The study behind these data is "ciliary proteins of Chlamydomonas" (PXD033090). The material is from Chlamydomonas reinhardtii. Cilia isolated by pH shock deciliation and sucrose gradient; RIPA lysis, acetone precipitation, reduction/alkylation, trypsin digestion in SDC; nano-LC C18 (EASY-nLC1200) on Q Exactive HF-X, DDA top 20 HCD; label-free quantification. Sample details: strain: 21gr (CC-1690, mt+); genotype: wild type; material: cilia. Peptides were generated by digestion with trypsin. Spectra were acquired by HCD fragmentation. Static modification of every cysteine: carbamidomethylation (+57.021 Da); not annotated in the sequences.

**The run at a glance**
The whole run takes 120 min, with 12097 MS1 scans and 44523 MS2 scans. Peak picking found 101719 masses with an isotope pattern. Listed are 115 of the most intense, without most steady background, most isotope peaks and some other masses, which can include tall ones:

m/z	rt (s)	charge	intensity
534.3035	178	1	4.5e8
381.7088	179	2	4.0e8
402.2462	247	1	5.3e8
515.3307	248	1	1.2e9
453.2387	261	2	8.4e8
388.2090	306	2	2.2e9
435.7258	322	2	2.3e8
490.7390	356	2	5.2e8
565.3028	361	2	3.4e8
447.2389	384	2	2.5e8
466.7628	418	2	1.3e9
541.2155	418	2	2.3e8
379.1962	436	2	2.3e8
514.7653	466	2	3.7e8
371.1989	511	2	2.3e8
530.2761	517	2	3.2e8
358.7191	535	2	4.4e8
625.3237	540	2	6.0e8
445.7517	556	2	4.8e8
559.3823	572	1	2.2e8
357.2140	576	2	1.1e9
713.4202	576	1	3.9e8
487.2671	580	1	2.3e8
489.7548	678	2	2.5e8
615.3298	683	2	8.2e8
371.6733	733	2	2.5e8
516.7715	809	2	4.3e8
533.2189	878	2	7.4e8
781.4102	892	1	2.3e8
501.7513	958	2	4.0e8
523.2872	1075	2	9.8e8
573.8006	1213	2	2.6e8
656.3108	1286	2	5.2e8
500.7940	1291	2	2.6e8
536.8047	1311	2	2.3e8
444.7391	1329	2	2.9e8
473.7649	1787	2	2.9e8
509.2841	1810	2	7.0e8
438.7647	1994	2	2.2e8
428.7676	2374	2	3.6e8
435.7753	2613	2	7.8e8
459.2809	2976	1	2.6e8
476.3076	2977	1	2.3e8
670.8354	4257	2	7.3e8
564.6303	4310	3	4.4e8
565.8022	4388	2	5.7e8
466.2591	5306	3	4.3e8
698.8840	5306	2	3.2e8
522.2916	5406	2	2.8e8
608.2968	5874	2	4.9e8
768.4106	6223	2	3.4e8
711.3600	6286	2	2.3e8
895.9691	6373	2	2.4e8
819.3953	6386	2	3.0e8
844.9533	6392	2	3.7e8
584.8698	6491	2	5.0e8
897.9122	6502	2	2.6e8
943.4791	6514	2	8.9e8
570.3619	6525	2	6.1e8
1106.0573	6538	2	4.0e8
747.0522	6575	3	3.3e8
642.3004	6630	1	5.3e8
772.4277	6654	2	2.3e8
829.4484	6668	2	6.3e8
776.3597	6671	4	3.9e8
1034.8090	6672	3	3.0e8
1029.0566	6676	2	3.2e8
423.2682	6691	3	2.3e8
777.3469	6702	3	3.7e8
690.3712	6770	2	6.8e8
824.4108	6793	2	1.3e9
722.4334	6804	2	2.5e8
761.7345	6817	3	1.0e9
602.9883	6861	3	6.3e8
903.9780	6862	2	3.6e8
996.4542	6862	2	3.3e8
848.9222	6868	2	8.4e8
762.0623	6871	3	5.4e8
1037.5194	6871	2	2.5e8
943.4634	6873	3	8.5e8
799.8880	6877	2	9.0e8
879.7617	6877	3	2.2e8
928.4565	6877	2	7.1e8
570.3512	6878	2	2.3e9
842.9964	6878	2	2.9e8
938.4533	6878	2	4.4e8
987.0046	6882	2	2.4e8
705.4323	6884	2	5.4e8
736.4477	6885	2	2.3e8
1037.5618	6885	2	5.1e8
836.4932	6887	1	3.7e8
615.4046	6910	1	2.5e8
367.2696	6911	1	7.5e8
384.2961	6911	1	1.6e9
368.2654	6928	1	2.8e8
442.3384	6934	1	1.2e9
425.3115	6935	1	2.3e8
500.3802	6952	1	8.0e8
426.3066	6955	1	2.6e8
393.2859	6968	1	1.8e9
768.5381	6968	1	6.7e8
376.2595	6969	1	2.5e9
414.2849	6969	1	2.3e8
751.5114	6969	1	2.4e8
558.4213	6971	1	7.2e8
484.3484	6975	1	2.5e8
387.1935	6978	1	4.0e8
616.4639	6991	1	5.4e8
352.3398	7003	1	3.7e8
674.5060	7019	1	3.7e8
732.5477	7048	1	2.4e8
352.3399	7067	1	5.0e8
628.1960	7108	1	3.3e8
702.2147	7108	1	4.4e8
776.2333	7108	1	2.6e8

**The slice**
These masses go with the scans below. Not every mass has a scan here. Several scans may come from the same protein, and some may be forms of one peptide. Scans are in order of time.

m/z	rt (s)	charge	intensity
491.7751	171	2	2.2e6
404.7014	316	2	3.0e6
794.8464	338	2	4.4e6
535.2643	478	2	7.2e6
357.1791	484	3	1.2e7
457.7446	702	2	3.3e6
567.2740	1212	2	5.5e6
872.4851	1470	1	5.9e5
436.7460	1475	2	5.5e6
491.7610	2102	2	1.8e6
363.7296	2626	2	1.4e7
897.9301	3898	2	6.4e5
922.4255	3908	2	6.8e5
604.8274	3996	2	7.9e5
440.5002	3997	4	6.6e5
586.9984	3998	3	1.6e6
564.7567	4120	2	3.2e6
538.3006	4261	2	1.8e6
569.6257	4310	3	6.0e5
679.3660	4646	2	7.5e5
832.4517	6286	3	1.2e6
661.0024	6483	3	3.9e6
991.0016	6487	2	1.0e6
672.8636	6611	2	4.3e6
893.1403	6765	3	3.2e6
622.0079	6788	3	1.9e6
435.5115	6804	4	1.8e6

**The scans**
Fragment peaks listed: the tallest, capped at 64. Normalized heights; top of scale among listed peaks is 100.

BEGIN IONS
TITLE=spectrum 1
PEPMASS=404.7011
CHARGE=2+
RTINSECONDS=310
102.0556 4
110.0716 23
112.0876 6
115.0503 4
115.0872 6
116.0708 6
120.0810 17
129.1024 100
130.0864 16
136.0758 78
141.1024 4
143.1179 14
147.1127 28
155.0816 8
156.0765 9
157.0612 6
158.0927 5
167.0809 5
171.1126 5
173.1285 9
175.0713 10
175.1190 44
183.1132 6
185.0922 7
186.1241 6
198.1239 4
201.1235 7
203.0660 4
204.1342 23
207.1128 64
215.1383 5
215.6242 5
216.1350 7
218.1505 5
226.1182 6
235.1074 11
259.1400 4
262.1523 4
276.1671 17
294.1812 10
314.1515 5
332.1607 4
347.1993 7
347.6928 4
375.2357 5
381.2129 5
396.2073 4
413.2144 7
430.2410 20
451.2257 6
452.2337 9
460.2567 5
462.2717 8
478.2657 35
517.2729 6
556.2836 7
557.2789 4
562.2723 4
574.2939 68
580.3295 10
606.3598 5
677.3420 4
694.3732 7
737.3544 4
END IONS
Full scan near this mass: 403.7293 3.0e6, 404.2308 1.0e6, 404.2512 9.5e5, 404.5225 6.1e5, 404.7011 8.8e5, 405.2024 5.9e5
Labelled peaks: 112.09: imm(R-NH3), 136.08: imm(Y), 158.09: y1-NH3, 175.12: y1, 207.11: a2, 215.62: y4^2, 235.11: b2, 259.14: y5^2, 413.21: y4-NH3, 430.24: y4, 517.27: y5, 556.28: y6-H2O, 574.29: y6, 737.35: y7
Candidate: AYGSPSAR 0.99
From: Uncharacterized protein (CHLRE_12g511350v5, A0A2K3D2K7)

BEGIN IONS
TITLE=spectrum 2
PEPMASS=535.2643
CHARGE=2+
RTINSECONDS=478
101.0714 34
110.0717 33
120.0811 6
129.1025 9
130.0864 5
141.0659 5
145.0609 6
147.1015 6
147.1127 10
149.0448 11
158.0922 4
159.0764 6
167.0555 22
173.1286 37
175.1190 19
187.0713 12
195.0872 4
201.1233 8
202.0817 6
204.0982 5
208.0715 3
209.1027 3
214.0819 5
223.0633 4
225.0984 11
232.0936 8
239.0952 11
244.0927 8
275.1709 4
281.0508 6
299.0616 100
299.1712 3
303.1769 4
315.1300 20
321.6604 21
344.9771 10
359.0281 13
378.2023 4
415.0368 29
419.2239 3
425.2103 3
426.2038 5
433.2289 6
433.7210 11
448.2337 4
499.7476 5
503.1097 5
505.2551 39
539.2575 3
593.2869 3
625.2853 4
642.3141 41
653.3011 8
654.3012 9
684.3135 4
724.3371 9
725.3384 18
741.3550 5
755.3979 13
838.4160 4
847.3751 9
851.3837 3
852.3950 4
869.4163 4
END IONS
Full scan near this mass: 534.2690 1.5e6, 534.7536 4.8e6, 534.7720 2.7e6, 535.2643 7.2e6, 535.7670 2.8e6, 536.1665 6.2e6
Labelled peaks: 101.07: imm(Q), 110.07: imm(H), 158.09: y1-NH3, 159.08: a2, 175.12: y1, 187.07: b2, 315.13: b3, 321.66: y5^2, 378.20: y6^2, 433.72: y7-NH3^2, 448.23: y3, 499.75: y8^2, 505.26: y4, 625.29: y5-NH3, 642.31: y5, 755.40: y6
Candidate: ADQLHGCLR 0.99
From: phosphoglycerate mutase (2,3-diphosphoglycerate-independent) (CHLRE_06g272050v5, A8HVU5)

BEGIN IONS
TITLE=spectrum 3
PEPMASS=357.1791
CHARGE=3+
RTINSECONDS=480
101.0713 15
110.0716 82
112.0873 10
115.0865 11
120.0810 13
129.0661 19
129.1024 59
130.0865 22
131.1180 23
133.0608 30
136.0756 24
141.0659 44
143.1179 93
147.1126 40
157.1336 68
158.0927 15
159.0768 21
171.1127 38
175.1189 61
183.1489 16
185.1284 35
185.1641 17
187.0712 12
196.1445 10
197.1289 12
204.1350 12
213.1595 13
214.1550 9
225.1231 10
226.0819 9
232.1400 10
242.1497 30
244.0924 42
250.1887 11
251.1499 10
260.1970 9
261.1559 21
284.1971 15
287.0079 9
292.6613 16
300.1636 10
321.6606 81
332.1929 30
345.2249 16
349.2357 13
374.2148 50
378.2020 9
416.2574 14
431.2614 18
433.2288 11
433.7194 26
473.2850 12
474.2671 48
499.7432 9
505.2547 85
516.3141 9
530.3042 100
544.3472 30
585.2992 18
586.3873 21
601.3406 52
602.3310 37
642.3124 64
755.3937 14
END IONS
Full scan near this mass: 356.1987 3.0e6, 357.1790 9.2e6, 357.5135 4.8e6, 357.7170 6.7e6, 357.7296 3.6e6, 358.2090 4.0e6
Same neutral mass as scan 2, in a different charge state and at about the same time. Shared peaks include that scan's b2, y1, y4, y5, y5^2, y6, y6^2 and y8^2.
Labelled peaks: 101.07: imm(Q), 110.07: imm(H), 112.09: imm(R-NH3), 158.09: y1-NH3, 159.08: a2, 175.12: y1, 187.07: b2, 321.66: y5^2, 378.20: y6^2, 433.72: y7-NH3^2, 499.74: y8^2, 505.25: y4, 642.31: y5, 755.39: y6
Candidate: ADQLHGCLR 0.99
From: phosphoglycerate mutase (2,3-diphosphoglycerate-independent) (CHLRE_06g272050v5, A8HVU5)

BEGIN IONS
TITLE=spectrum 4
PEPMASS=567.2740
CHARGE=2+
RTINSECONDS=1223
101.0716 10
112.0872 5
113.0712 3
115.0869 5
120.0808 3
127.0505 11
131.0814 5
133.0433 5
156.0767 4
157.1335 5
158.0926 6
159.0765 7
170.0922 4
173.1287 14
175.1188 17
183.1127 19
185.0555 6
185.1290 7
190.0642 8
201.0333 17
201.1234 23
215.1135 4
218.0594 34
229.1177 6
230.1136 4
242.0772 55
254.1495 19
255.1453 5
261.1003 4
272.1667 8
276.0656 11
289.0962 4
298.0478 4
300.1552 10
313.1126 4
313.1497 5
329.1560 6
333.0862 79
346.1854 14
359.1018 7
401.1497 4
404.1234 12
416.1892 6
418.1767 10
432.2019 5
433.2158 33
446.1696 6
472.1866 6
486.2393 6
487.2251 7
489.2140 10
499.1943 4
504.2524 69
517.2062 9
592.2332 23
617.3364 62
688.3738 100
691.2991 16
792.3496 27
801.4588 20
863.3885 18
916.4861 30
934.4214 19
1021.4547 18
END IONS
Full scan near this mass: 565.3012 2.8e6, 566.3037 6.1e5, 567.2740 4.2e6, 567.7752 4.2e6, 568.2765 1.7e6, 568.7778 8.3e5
Labelled peaks: 112.09: imm(R-NH3), 131.08: int. AS-CO, 133.04: imm(C(cam)), 157.13: int. IA-CO, 158.09: y1-NH3, 159.08: int. AS, 175.12: y1, 185.13: int. IA, 190.06: a2, 215.11: y2-NH3, 218.06: b2, 229.12: int. DI, 276.07: int. CD, 300.16: int. DIA, 329.16: y4-NH3, 333.09: b3, 346.19: y4, 416.19: y5-NH3, 418.18: a4, 433.22: y5, 446.17: b4, 486.24: y6-H2O, 487.23: y6-NH3, 489.21: a5, 499.19: b5-H2O, 504.25: y6, 517.21: b5, 617.34: y7, 688.37: y8, 801.46: y9, 916.49: y10
Candidate: GCDIAIASGGGR 0.99
From: phosphoglycerate mutase (2,3-diphosphoglycerate-independent) (CHLRE_06g272050v5, A8HVU5)
Probably co-isolated: ISAATVCCPR [z=2] - 201.12: b2, 432.20: y3, 592.23: y4, 691.30: y5, 792.35: y6, 863.39: y7, 934.42: y8, 1021.45: y9

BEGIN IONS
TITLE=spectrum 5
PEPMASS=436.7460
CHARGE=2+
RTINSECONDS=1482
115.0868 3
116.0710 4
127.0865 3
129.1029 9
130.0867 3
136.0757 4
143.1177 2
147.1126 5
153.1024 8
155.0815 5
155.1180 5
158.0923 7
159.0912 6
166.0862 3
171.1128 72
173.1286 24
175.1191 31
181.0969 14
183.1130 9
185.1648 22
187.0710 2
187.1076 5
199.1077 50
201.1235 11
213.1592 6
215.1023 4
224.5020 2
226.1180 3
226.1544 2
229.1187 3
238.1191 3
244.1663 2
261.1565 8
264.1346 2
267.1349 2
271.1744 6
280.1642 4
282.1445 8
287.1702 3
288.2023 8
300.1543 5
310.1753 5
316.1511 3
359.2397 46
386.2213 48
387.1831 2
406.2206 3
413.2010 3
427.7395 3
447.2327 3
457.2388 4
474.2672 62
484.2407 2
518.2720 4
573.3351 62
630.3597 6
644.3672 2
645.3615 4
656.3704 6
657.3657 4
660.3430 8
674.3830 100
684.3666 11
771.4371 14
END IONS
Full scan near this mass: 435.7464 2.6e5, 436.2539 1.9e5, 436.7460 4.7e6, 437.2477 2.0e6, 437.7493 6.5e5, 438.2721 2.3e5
Labelled peaks: 158.09: y1-NH3, 171.11: a2, 173.13: int. TV-CO, 175.12: y1, 181.10: b2-H2O, 183.11: int. TV-H2O, 187.07: int. DA, 187.11: int. VD-CO, 199.11: b2, 201.12: int. TV, 215.10: int. VD, 271.17: y2-NH3, 282.14: b3-H2O, 287.17: y5^2, 288.20: y2, 300.15: b3, 316.15: int. TVD, 359.24: y3, 386.22: y7^2, 413.20: int. PTVD, 427.74: precursor-H2O^2, 457.24: y4-NH3, 474.27: y4, 484.24: int. PTVDA, 573.34: y5, 656.37: y6-H2O, 674.38: y6, 771.44: y7
Candidate: TPTVDALR 0.99
From: phosphoglycerate mutase (2,3-diphosphoglycerate-independent) (CHLRE_06g272050v5, A8HVU5)

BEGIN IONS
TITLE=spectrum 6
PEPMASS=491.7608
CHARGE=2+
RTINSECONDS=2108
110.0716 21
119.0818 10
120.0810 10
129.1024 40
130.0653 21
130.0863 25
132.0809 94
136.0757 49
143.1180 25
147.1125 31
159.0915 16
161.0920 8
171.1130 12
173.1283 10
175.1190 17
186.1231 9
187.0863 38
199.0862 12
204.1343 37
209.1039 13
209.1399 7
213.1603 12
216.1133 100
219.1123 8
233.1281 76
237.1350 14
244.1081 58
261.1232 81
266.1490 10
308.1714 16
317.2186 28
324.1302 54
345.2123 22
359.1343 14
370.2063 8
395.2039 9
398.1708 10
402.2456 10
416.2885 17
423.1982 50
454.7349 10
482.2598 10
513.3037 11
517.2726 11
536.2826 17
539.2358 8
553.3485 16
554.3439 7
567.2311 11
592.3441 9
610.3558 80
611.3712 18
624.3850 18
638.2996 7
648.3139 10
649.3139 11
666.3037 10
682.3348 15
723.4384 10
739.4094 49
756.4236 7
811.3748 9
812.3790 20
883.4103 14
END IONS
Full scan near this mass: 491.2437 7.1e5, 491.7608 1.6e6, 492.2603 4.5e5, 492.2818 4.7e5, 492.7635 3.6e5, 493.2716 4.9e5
Labelled peaks: 110.07: imm(H), 129.10: y1-H2O, 130.09: y1-NH3, 147.11: y1, 159.09: imm(W), 186.12: y2-H2O, 204.13: y2, 216.11: a2, 244.11: b2, 308.17: int. AHV, 317.22: y3, 324.13: int. DAH, 359.13: b3, 370.21: y7^2, 416.29: y4, 423.20: int. DAHV, 454.73: y8-NH3^2, 539.24: a5, 553.35: y5, 567.23: b5, 624.39: y6, 666.30: b6, 739.41: y7
Candidate: GWDAHVLGK 0.99
From: phosphoglycerate mutase (2,3-diphosphoglycerate-independent) (CHLRE_06g272050v5, A8HVU5)

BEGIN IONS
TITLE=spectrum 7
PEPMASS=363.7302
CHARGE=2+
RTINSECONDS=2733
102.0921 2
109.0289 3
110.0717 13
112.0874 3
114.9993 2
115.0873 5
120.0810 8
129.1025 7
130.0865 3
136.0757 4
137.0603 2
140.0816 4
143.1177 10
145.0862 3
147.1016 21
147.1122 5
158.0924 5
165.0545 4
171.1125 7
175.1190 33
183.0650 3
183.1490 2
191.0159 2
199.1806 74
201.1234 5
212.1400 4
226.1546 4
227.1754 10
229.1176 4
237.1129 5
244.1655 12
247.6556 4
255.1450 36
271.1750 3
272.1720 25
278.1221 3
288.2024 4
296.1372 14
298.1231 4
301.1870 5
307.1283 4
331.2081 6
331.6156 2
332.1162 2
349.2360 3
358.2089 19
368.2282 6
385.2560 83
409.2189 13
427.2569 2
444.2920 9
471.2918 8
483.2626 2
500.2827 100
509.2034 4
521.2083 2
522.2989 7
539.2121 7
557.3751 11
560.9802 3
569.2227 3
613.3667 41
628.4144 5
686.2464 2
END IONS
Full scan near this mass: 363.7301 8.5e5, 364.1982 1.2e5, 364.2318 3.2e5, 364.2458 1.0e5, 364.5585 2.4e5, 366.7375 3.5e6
Labelled peaks: 129.10: y1-H2O, 130.09: y1-NH3, 147.11: y1, 226.15: y2-H2O, 244.17: y2, 358.21: y3, 471.29: y4, 613.37: y6
Candidate: LAALNPK 0.45 / LAAINPK 0.45
The sequence fits with Ile and with Leu.
From: Coatomer subunit beta' (CHLRE_02g118500v5, A8JGS8)

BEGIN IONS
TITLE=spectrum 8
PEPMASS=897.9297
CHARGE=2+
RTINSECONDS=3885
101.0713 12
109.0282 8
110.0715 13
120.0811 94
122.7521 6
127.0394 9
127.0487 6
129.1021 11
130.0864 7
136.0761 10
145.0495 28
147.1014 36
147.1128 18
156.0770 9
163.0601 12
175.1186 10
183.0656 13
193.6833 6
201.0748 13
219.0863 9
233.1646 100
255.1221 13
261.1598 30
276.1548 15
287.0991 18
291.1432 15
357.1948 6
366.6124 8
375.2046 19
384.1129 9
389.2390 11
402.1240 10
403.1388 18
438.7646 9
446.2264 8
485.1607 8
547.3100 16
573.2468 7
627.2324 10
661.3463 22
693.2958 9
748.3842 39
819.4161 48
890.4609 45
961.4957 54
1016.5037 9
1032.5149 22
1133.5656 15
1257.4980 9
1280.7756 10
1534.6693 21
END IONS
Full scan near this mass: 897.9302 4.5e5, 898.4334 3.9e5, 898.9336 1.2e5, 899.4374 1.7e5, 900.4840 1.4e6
Labelled peaks: 120.08: imm(F), 129.10: y1-H2O, 130.09: y1-NH3, 147.11: y1, 233.16: a2, 261.16: b2, 276.15: y2, 287.10: int. GGGD, 357.19: b4-H2O, 375.20: b4, 389.24: y3, 547.31: y5, 661.35: y6, 748.38: y7, 819.42: y8, 890.46: y9, 961.50: y10, 1032.51: y11, 1133.57: y12, 1534.67: y17
Candidate: FLGGGDDTAAAASNGTLEK 0.99
From: Uncharacterized protein (CHLRE_12g550400v5, A8IYH1)

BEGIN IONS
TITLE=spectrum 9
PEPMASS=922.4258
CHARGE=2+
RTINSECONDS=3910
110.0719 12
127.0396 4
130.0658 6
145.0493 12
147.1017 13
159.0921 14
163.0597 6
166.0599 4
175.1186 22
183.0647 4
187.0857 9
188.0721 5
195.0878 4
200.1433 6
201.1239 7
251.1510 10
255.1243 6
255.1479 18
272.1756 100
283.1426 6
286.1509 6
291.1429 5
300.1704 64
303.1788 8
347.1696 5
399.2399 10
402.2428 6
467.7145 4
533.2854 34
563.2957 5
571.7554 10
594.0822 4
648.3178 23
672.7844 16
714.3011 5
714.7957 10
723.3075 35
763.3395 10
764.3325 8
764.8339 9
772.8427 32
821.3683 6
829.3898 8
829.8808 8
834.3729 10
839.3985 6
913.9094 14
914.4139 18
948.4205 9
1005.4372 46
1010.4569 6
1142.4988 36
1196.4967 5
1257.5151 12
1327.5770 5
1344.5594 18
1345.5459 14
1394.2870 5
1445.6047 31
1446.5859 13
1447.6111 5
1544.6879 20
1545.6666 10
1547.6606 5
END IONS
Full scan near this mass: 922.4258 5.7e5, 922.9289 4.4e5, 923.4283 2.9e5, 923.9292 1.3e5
Labelled peaks: 110.07: imm(H), 159.09: imm(W), 175.12: y1, 195.09: int. HG, 201.12: int. VT, 272.18: a2, 286.15: y2-NH3, 300.17: b2, 303.18: y2, 399.24: b3, 402.24: y3, 533.29: y4, 571.76: y10^2, 648.32: y5, 672.78: y12^2, 714.30: y13-H2O^2, 714.80: y13-NH3^2, 723.31: y13^2, 763.34: y6, 764.33: y14-NH3^2, 764.83: y14-NH3^2 isotope, 772.84: y14^2, 829.39: y15^2, 834.37: y7, 839.40: b7, 913.91: precursor-NH3^2, 914.41: precursor-NH3^2 isotope, 948.42: y8, 1005.44: y9, 1010.46: b9, 1142.50: y10, 1257.52: y11, 1344.56: y12, 1445.60: y13, 1544.69: y14
Candidate: WIVTSDHGNADDMVQR 0.99
From: phosphoglycerate mutase (2,3-diphosphoglycerate-independent) (CHLRE_06g272050v5, A8HVU5)

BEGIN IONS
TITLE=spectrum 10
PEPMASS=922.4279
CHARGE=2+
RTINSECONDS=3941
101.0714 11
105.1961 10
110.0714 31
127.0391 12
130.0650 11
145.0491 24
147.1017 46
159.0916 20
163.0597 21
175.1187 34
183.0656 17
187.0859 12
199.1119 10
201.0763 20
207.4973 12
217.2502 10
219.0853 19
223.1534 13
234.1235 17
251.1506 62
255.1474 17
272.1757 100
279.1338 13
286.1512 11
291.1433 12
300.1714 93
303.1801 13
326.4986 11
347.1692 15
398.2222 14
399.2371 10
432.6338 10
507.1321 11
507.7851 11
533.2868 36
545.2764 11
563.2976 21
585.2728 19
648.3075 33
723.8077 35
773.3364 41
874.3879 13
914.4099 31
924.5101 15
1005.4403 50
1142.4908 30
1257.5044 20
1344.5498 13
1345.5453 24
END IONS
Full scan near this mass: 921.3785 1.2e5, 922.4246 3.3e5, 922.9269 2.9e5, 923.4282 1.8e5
Same precursor as scan 9. Shared peaks include that scan's y1, y2, y4, y5, y9, y10, y11 and y12.
Labelled peaks: 101.07: imm(Q), 110.07: imm(H), 159.09: imm(W), 175.12: y1, 272.18: a2, 286.15: y2-NH3, 300.17: b2, 303.18: y2, 399.24: b3, 533.29: y4, 648.31: y5, 1005.44: y9, 1142.49: y10, 1257.50: y11, 1344.55: y12
Candidate: WIVTSDHGNADDMVQR 0.99
From: phosphoglycerate mutase (2,3-diphosphoglycerate-independent) (CHLRE_06g272050v5, A8HVU5)

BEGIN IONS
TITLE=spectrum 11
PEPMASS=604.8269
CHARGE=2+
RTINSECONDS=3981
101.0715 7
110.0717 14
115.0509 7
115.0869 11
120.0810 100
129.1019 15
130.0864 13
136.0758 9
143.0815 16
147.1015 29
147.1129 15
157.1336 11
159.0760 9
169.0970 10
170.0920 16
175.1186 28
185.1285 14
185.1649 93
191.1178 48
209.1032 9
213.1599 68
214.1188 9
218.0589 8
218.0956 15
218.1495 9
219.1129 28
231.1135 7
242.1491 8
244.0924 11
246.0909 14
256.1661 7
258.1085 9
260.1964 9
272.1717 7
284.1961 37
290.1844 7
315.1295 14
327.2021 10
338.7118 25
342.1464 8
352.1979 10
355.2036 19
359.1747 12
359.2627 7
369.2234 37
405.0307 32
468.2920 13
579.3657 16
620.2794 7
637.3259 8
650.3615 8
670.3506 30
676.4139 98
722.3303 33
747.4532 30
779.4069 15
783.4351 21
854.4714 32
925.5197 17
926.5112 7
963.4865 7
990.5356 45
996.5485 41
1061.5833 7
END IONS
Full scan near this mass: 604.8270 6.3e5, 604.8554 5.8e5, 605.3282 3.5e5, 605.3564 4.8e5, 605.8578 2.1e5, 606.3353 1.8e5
Labelled peaks: 120.08: imm(F), 175.12: y1, 191.12: a2, 219.11: b2, 244.09: int. GGE, 258.11: int. GEA, 272.17: y2, 315.13: int. AGGE, 338.71: y6^2, 352.20: y3-NH3, 369.22: y3, 579.37: y5, 676.41: y6, 747.45: y7, 990.54: y10, 1061.58: y11
Candidate: FAGGEAPPLPPR 0.99
From: Uncharacterized protein (CHLRE_12g511350v5, A0A2K3D2K7)
Probably co-isolated: VLAAALSDLHAK [z=2] - 147.11: y1, 213.16: b2, 218.15: y2, 284.20: b3, 468.29: y4, 670.35: y6, 783.44: y7, 854.47: y8, 996.55: y10

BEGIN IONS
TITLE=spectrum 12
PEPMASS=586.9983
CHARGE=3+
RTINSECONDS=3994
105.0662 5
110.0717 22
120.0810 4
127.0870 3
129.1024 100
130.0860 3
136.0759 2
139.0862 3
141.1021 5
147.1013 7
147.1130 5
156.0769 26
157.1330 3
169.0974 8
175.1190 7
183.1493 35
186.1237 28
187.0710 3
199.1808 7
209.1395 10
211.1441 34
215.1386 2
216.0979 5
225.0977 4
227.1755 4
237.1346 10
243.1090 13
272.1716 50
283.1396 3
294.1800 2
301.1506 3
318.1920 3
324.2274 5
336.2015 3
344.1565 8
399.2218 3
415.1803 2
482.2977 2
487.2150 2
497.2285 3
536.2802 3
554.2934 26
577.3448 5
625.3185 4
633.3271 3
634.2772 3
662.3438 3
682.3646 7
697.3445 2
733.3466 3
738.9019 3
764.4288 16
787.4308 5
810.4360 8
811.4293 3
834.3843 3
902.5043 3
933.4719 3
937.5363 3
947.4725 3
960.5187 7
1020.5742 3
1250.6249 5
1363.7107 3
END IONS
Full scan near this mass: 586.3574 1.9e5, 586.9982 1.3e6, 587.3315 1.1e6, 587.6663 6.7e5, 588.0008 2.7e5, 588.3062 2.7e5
Labelled peaks: 110.07: imm(H), 156.08: y1, 169.10: b2-NH3, 186.12: b2, 225.10: y2-H2O, 243.11: y2, 301.15: int. DGK, 324.23: int. PLL, 344.16: y3, 399.22: int. PLTS, 415.18: int. LGED, 536.28: y5-H2O, 554.29: y5, 625.32: int. PLLGED, 682.36: y13^2, 738.90: y14^2, 764.43: y7, 787.43: y15^2, 810.44: b8, 1363.71: y13
Candidate: GKPLLGEDGKPLPLTSH 0.99
From: phosphoglycerate mutase (2,3-diphosphoglycerate-independent) (CHLRE_06g272050v5, A8HVU5)

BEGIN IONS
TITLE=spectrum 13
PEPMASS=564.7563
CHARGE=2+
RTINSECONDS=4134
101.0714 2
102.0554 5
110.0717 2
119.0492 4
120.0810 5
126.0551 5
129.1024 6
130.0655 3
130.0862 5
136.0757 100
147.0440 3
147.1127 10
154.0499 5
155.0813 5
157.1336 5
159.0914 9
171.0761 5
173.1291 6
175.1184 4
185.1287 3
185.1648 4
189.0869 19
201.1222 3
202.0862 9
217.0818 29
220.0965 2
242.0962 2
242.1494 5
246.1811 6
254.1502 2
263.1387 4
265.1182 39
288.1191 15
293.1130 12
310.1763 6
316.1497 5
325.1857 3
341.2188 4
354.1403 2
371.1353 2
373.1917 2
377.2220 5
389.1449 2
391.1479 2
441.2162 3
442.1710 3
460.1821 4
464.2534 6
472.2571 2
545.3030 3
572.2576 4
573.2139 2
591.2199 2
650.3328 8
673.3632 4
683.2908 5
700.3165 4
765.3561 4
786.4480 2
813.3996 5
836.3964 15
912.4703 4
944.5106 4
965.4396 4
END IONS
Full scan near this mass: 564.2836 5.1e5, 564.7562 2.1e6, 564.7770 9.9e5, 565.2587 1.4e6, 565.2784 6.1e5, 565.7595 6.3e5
Labelled peaks: 102.06: imm(E), 129.10: y1-H2O, 130.09: y1-NH3, 136.08: imm(Y), 147.11: y1, 159.09: imm(W), 246.18: y2, 265.12: a2, 293.11: b2, 371.14: int. DWS-H2O, 377.22: y3, 389.14: int. DWS, 460.18: int. ADWS, 464.25: y4, 650.33: y5, 765.36: y6, 836.40: y7, 965.44: y8
Candidate: YEADWSMVK 0.99
From: phosphoglycerate mutase (2,3-diphosphoglycerate-independent) (CHLRE_06g272050v5, A8HVU5)
Probably co-isolated: SEVIQMMYK [z=2] - 217.08: b2, 310.18: y2, 316.15: b3, 441.22: y3, 572.26: y4, 700.32: y5, 813.40: y6, 912.47: y7

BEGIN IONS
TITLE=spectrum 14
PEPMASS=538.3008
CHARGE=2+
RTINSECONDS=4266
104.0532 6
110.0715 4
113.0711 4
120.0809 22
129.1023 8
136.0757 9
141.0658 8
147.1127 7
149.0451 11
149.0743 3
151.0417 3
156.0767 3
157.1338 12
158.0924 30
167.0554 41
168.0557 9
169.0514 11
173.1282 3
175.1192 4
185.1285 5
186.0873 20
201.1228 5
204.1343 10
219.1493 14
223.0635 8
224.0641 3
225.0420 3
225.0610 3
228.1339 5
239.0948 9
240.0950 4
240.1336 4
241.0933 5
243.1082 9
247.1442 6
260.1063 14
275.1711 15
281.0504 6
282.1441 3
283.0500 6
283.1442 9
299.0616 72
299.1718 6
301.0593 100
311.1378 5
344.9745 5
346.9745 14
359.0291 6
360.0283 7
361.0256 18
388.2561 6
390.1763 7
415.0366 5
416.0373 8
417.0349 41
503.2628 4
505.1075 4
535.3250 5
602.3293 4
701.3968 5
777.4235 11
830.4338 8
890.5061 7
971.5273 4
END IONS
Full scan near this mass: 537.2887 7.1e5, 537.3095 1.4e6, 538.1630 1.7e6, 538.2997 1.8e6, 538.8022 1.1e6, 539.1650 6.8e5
Labelled peaks: 120.08: imm(F), 129.10: y1-H2O, 147.11: y1, 158.09: a2, 186.09: b2, 204.13: y2, 275.17: y3, 282.14: b3-NH3, 299.17: b3, 388.26: y4, 535.33: y5, 777.42: y7, 890.51: y8
Candidate: NALNQFIAGK 0.99
From: Uncharacterized protein (CHLRE_12g550400v5, A8IYH1)

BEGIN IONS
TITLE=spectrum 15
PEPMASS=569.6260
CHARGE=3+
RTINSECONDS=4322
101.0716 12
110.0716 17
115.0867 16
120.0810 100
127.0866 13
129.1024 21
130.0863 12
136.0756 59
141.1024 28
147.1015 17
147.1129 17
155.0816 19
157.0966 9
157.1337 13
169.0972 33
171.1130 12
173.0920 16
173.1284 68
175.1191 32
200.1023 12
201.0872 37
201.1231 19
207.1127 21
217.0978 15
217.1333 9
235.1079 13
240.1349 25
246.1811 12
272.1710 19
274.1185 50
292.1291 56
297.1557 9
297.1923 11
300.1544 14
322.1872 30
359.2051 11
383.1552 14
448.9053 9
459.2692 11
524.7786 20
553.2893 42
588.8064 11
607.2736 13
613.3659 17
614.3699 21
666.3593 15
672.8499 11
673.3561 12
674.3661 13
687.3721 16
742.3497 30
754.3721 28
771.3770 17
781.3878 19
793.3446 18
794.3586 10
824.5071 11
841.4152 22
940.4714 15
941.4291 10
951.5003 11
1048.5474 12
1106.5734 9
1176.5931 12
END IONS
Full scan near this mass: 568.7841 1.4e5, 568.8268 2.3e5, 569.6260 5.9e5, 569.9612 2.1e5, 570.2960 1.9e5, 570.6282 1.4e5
Labelled peaks: 110.07: imm(H), 120.08: imm(F), 175.12: y1, 200.10: int. AAG, 207.11: a2, 217.10: b2-H2O, 235.11: b2, 240.13: int. APA, 272.17: y2, 274.12: b3-H2O, 292.13: b3, 297.16: int. GAPA, 359.21: y3, 524.78: y10^2, 553.29: y5, 588.81: y12^2, 666.36: y6, 672.85: y14^2, 673.36: y14^2 isotope, 781.39: y7, 951.50: y9, 1048.55: y10, 1176.59: y12
Candidate: FSGAPAAGPGLDIGHSPR 0.99
From: Uncharacterized protein (CHLRE_12g511350v5, A0A2K3D2K7)

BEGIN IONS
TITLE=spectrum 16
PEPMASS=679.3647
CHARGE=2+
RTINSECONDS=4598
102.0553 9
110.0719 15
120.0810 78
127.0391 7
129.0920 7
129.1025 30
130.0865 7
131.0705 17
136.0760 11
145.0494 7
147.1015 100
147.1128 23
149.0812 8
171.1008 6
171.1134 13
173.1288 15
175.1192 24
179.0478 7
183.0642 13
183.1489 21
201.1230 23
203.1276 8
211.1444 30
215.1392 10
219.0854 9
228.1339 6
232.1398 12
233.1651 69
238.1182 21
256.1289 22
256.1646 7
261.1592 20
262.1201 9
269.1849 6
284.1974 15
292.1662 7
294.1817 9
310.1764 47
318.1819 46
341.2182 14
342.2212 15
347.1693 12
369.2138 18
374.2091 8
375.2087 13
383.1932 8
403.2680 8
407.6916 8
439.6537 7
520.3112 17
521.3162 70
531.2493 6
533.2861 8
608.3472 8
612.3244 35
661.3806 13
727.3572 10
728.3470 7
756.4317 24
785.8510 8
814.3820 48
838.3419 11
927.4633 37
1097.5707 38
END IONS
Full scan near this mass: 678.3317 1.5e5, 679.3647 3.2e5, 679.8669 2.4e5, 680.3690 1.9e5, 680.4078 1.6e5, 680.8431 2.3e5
Labelled peaks: 110.07: imm(H), 120.08: imm(F), 175.12: y1, 233.17: a2, 261.16: b2, 284.20: int. IGL, 318.18: b3, 407.69: y8^2, 612.32: y6, 727.36: y7, 814.38: y8, 927.46: y9, 1097.57: y11
Candidate: FIGLLSDGGVHSR 0.99
From: phosphoglycerate mutase (2,3-diphosphoglycerate-independent) (CHLRE_06g272050v5, A8HVU5)

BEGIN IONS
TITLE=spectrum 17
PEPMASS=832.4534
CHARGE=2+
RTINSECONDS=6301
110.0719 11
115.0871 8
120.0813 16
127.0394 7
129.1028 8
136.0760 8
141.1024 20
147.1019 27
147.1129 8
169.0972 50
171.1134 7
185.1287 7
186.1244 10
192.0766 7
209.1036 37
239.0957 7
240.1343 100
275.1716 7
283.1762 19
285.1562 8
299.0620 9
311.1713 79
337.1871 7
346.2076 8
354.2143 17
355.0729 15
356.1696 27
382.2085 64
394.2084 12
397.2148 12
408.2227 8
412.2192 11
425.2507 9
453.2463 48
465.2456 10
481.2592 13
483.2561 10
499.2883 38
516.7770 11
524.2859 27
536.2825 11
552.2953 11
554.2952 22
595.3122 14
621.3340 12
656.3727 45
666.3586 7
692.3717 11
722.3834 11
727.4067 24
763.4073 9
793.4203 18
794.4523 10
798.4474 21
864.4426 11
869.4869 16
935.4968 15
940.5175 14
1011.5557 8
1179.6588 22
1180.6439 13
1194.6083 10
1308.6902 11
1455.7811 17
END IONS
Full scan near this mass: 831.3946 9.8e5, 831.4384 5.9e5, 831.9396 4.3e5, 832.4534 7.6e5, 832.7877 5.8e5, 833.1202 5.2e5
Labelled peaks: no assignments
Candidate: none found

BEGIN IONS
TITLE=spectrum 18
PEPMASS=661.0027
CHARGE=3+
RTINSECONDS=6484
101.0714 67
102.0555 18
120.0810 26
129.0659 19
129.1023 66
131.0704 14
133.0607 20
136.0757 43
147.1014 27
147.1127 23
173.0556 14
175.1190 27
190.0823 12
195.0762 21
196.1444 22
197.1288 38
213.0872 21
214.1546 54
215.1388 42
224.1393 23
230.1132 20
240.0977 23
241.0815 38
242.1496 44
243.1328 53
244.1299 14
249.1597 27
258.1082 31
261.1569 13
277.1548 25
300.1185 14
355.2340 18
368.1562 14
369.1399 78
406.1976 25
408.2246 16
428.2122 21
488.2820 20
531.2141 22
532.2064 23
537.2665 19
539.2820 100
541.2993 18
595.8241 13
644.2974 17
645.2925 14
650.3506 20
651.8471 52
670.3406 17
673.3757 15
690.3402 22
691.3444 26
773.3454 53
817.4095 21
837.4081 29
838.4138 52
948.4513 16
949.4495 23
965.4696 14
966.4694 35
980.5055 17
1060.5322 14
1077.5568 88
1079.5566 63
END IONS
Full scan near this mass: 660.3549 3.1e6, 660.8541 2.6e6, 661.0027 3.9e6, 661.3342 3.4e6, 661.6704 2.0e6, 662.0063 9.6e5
Labelled peaks: 101.07: a1, 102.06: imm(E), 120.08: imm(F), 129.10: y1-H2O, 136.08: imm(Y), 147.11: y1, 215.14: int. LE-CO, 230.11: a2, 240.10: b2-H2O, 241.08: b2-NH3, 243.13: int. LE, 244.13: y2-NH3, 249.16: int. YL-CO, 258.11: b2, 261.16: y2, 277.15: int. YL, 300.12: int. PSD, 368.16: b3-H2O, 369.14: b3-NH3, 406.20: int. YLE, 408.22: y3, 428.21: int. PSDK, 531.21: b4-H2O, 532.21: b4-NH3, 537.27: y4, 539.28: y9^2, 541.30: int. PSDKI, 595.82: y10^2, 644.30: b5-H2O, 645.29: b5-NH3, 650.35: y5, 670.34: int. PSDKIE, 773.35: b6-H2O, 980.51: y8, 1060.53: y9-NH3, 1077.56: y9
Candidate: QEQYLEIPSDKIEFNK 0.99
From: phosphoglycerate mutase (2,3-diphosphoglycerate-independent) (CHLRE_06g272050v5, A8HVU5)
Probably co-isolated: QLLQFSDIAER [z=2] - 175.12: y1, 242.15: b2, 355.23: b3, 488.28: y4, 690.34: y6, 837.41: y7, 965.47: y8

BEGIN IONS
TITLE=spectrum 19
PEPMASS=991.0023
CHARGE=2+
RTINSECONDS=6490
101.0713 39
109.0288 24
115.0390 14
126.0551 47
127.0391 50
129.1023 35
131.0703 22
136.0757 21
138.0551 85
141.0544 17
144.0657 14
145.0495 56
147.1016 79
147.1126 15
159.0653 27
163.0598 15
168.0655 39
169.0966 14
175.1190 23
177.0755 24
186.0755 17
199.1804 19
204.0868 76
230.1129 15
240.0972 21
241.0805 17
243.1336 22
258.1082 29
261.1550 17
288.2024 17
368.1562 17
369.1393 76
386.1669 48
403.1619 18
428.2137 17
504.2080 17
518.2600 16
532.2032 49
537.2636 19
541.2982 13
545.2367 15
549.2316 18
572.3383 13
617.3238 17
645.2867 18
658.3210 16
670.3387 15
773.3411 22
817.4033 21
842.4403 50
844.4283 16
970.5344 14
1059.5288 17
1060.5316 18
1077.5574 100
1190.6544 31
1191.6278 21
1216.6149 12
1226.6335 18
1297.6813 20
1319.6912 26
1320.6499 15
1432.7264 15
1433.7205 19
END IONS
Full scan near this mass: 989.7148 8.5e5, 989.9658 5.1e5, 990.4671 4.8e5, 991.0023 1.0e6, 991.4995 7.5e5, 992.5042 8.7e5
Same neutral mass as scan 18, at another charge and at about the same time. Recurring here: that scan's b2, y1, y2, y4 and y9.
Labelled peaks: 101.07: a1, 129.10: y1-H2O, 136.08: imm(Y), 147.11: y1, 230.11: a2, 240.10: b2-H2O, 241.08: b2-NH3, 258.11: b2, 261.16: y2, 368.16: b3-H2O, 369.14: b3-NH3, 386.17: b3, 428.21: int. PSDK, 532.20: b4-NH3, 537.26: y4, 541.30: int. PSDKI, 549.23: b4, 645.29: b5-NH3, 670.34: int. PSDKIE, 773.34: b6-H2O, 1060.53: y9-NH3, 1077.56: y9, 1190.65: y10, 1319.69: y11
Candidate: QEQYLEIPSDKIEFNK 0.99
From: phosphoglycerate mutase (2,3-diphosphoglycerate-independent) (CHLRE_06g272050v5, A8HVU5)

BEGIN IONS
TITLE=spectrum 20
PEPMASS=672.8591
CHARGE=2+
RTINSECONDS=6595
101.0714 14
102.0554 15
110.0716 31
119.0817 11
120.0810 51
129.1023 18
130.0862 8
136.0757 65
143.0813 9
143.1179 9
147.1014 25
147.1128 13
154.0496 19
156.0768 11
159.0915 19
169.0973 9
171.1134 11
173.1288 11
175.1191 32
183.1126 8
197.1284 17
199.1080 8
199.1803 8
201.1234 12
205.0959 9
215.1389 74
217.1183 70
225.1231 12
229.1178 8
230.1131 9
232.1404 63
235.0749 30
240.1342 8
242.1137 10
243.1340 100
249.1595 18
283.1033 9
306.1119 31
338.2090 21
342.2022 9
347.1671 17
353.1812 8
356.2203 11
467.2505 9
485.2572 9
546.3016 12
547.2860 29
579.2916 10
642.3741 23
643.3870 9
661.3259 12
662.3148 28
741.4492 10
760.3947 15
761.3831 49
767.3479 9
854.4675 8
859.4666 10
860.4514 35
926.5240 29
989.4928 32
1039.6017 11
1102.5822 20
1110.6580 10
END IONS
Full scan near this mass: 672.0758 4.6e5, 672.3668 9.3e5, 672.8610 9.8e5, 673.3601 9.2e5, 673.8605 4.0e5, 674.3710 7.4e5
Labelled peaks: 102.06: a1, 173.13: int. SL-CO, 175.12: y1, 183.11: int. SL-H2O, 201.12: int. SL, 215.14: a2, 225.12: b2-H2O, 229.12: int. EV, 232.14: y2, 243.13: b2, 338.21: b3-H2O, 342.20: int. LEV, 347.17: y3, 356.22: b3, 467.25: b4-H2O, 485.26: b4, 547.29: y5, 662.31: y6, 761.38: y7, 860.45: y8, 989.49: y9, 1102.58: y10
Candidate: ELLEVVDSLN[Deamidated]GR 0.90
From: phosphoglycerate mutase (2,3-diphosphoglycerate-independent) (CHLRE_06g272050v5, A8HVU5)

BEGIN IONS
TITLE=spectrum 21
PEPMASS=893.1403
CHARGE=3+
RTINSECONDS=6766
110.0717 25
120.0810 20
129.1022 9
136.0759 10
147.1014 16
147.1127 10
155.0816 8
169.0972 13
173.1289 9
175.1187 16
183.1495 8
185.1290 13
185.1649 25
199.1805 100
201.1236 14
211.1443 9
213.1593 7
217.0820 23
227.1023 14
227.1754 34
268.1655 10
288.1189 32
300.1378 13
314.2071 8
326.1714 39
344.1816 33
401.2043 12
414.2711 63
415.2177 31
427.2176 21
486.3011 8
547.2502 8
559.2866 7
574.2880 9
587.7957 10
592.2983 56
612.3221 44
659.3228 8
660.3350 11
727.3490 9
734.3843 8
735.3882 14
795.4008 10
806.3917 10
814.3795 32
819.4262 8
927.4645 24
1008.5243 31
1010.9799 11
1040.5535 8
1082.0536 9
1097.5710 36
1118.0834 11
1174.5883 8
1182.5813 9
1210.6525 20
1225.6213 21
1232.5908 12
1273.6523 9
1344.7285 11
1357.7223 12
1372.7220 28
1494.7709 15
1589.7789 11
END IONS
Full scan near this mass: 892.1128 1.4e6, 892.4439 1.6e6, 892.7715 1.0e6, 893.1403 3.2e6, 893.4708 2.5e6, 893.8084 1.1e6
Labelled peaks: 110.07: imm(H), 120.08: imm(F), 173.13: int. IS-CO, 175.12: y1, 199.18: a2, 201.12: int. IS, 217.08: int. SE, 227.18: b2, 288.12: int. SEA, 314.21: b3, 401.20: int. ISEA, 612.32: y6, 659.32: int. PSHTVH, 660.34: b12^2, 727.35: y7, 814.38: y8, 927.46: y9, 1008.52: y19^2, 1040.55: y10, 1082.05: y20^2, 1097.57: y11, 1210.65: y12, 1225.62: y23^2, 1273.65: y24-NH3^2, 1357.72: y13, 1494.77: y14
Candidate: LISEAFPSHTVHFIGLLSDGGVHSR as its M+1 isotope 0.99
From: phosphoglycerate mutase (2,3-diphosphoglycerate-independent) (CHLRE_06g272050v5, A8HVU5)

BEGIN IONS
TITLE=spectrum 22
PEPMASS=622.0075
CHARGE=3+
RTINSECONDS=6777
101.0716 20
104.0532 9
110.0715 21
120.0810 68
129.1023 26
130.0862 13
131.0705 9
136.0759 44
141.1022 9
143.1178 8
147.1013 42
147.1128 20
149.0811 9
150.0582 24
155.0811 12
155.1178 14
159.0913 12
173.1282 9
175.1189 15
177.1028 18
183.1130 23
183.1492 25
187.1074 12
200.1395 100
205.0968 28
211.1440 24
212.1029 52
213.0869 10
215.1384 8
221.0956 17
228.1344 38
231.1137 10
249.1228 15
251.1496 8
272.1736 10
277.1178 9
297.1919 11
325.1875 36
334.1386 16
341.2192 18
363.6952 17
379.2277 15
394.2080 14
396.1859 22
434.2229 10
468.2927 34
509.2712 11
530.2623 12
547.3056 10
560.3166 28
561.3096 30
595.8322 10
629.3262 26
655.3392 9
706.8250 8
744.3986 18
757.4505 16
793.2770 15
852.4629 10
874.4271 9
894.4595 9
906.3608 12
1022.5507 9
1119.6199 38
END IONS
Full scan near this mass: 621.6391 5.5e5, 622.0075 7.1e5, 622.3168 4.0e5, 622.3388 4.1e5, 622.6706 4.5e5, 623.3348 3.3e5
Labelled peaks: 104.05: imm(M), 120.08: imm(F), 129.10: y1-H2O, 130.09: y1-NH3, 136.08: imm(Y), 147.11: y1, 200.14: a2, 228.13: b2, 334.14: int. GFE, 341.22: b3, 560.32: y10^2, 561.31: y5, 595.83: y11^2, 744.40: b14^2, 852.46: y7, 1119.62: y10
Candidate: NLLGFEAPGIYKPSMVK 0.99
From: phosphoglycerate mutase (2,3-diphosphoglycerate-independent) (CHLRE_06g272050v5, A8HVU5)

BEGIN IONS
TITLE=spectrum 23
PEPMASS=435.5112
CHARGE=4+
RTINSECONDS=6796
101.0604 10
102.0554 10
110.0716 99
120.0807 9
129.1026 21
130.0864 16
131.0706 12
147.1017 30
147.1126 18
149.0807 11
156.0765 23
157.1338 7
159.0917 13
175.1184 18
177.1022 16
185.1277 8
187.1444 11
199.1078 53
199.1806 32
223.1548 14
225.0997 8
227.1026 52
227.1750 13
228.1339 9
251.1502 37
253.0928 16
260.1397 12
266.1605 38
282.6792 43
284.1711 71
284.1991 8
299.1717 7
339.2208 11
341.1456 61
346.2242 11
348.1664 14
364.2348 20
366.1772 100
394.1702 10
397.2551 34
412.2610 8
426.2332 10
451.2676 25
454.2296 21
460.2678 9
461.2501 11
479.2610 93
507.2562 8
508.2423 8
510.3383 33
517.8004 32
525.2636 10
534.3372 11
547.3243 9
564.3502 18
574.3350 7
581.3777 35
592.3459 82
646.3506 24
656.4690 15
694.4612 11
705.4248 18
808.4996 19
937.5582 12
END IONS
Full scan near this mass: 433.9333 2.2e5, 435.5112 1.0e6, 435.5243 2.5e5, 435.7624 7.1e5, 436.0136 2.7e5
Labelled peaks: 102.06: imm(E), 110.07: imm(H), 129.10: y1-H2O, 130.09: y1-NH3, 147.11: y1, 157.13: int. LA-CO, 185.13: int. LA, 199.11: int. PE-CO, 199.18: int. LL-CO, 223.15: int. HL-CO, 225.10: int. DH-CO, 227.10: int. PE, 227.18: int. LL, 228.13: int. NL, 251.15: int. HL, 253.09: int. DH, 266.16: y2-H2O, 282.68: y5-NH3^2, 284.17: y2, 299.17: int. NLA, 339.22: y6-NH3^2, 341.15: int. PEN, 348.17: b3-H2O, 364.23: int. HLL, 366.18: b3, 397.26: y3, 451.27: a4, 454.23: int. LPEN, 460.27: y8-H2O^2, 461.25: b4-H2O, 479.26: b4, 510.34: y4, 517.80: y9^2, 525.26: int. PENLA, 564.35: y5-NH3, 574.34: y10^2, 581.38: y5, 592.35: b5, 694.46: y6, 705.42: b6, 808.50: y7, 937.56: y8
Candidate: LDHLLLPENLALLHK 0.99
From: Adenosine kinase (CHLRE_03g204601v5, A0A2K3DZ72)

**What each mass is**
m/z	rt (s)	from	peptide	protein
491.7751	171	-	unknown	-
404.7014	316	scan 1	AYGSPSAR	Uncharacterized protein (A0A2K3D2K7)
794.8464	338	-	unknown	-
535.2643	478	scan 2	ADQLHGCLR	phosphoglycerate mutase (2,3-diphosphoglycerate-independent) (A8HVU5)
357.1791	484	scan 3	ADQLHGCLR	phosphoglycerate mutase (2,3-diphosphoglycerate-independent) (A8HVU5)
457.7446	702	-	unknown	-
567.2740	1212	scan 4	GCDIAIASGGGR	phosphoglycerate mutase (2,3-diphosphoglycerate-independent) (A8HVU5)
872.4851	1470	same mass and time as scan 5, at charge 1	TPTVDALR	phosphoglycerate mutase (2,3-diphosphoglycerate-independent) (A8HVU5)
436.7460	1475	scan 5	TPTVDALR	phosphoglycerate mutase (2,3-diphosphoglycerate-independent) (A8HVU5)
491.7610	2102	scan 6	GWDAHVLGK	phosphoglycerate mutase (2,3-diphosphoglycerate-independent) (A8HVU5)
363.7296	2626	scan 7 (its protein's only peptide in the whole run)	LAALNPK (I or L uncertain)	Coatomer subunit beta' (A8JGS8) (rests on one peptide)
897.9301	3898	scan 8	FLGGGDDTAAAASNGTLEK	Uncharacterized protein (A8IYH1)
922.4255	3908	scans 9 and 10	WIVTSDHGNADDMVQR	phosphoglycerate mutase (2,3-diphosphoglycerate-independent) (A8HVU5)
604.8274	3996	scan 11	FAGGEAPPLPPR	Uncharacterized protein (A0A2K3D2K7)
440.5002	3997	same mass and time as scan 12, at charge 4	GKPLLGEDGKPLPLTSH	phosphoglycerate mutase (2,3-diphosphoglycerate-independent) (A8HVU5)
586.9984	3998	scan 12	GKPLLGEDGKPLPLTSH	phosphoglycerate mutase (2,3-diphosphoglycerate-independent) (A8HVU5)
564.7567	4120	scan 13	YEADWSMVK	phosphoglycerate mutase (2,3-diphosphoglycerate-independent) (A8HVU5)
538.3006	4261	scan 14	NALNQFIAGK	Uncharacterized protein (A8IYH1)
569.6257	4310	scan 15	FSGAPAAGPGLDIGHSPR	Uncharacterized protein (A0A2K3D2K7)
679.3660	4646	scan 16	FIGLLSDGGVHSR	phosphoglycerate mutase (2,3-diphosphoglycerate-independent) (A8HVU5)
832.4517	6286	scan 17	unknown	-
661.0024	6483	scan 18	QEQYLEIPSDKIEFNK	phosphoglycerate mutase (2,3-diphosphoglycerate-independent) (A8HVU5)
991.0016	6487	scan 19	QEQYLEIPSDKIEFNK	phosphoglycerate mutase (2,3-diphosphoglycerate-independent) (A8HVU5)
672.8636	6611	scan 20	ELLEVVDSLN[Deamidated]GR	phosphoglycerate mutase (2,3-diphosphoglycerate-independent) (A8HVU5)
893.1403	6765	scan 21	LISEAFPSHTVHFIGLLSDGGVHSR as its M+1 isotope	phosphoglycerate mutase (2,3-diphosphoglycerate-independent) (A8HVU5)
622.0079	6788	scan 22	NLLGFEAPGIYKPSMVK	phosphoglycerate mutase (2,3-diphosphoglycerate-independent) (A8HVU5)
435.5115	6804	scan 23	LDHLLLPENLALLHK	Adenosine kinase (A0A2K3DZ72)

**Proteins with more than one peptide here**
- Scans 1, 11 and 15: 3 peptides of Uncharacterized protein (CHLRE_12g511350v5, A0A2K3D2K7). These scans cover residues 128-135 and 535-564 of its 931 residues.
- Scans 2, 3, 4, 5, 6, 9, 10, 12, 13, 16, 18, 19, 20, 21 and 22: 12 peptides of phosphoglycerate mutase (2,3-diphosphoglycerate-independent) (CHLRE_06g272050v5, A8HVU5). These scans cover residues 114-121, 185-218, 262-273, 281-289, 291-299, 452-467, 524-551, 555-571 and 609-625 of its 626 residues.
- Scans 8 and 14: 2 peptides of Uncharacterized protein (CHLRE_12g550400v5, A8IYH1). These scans cover residues 35-44 and 81-99 of its 107 residues.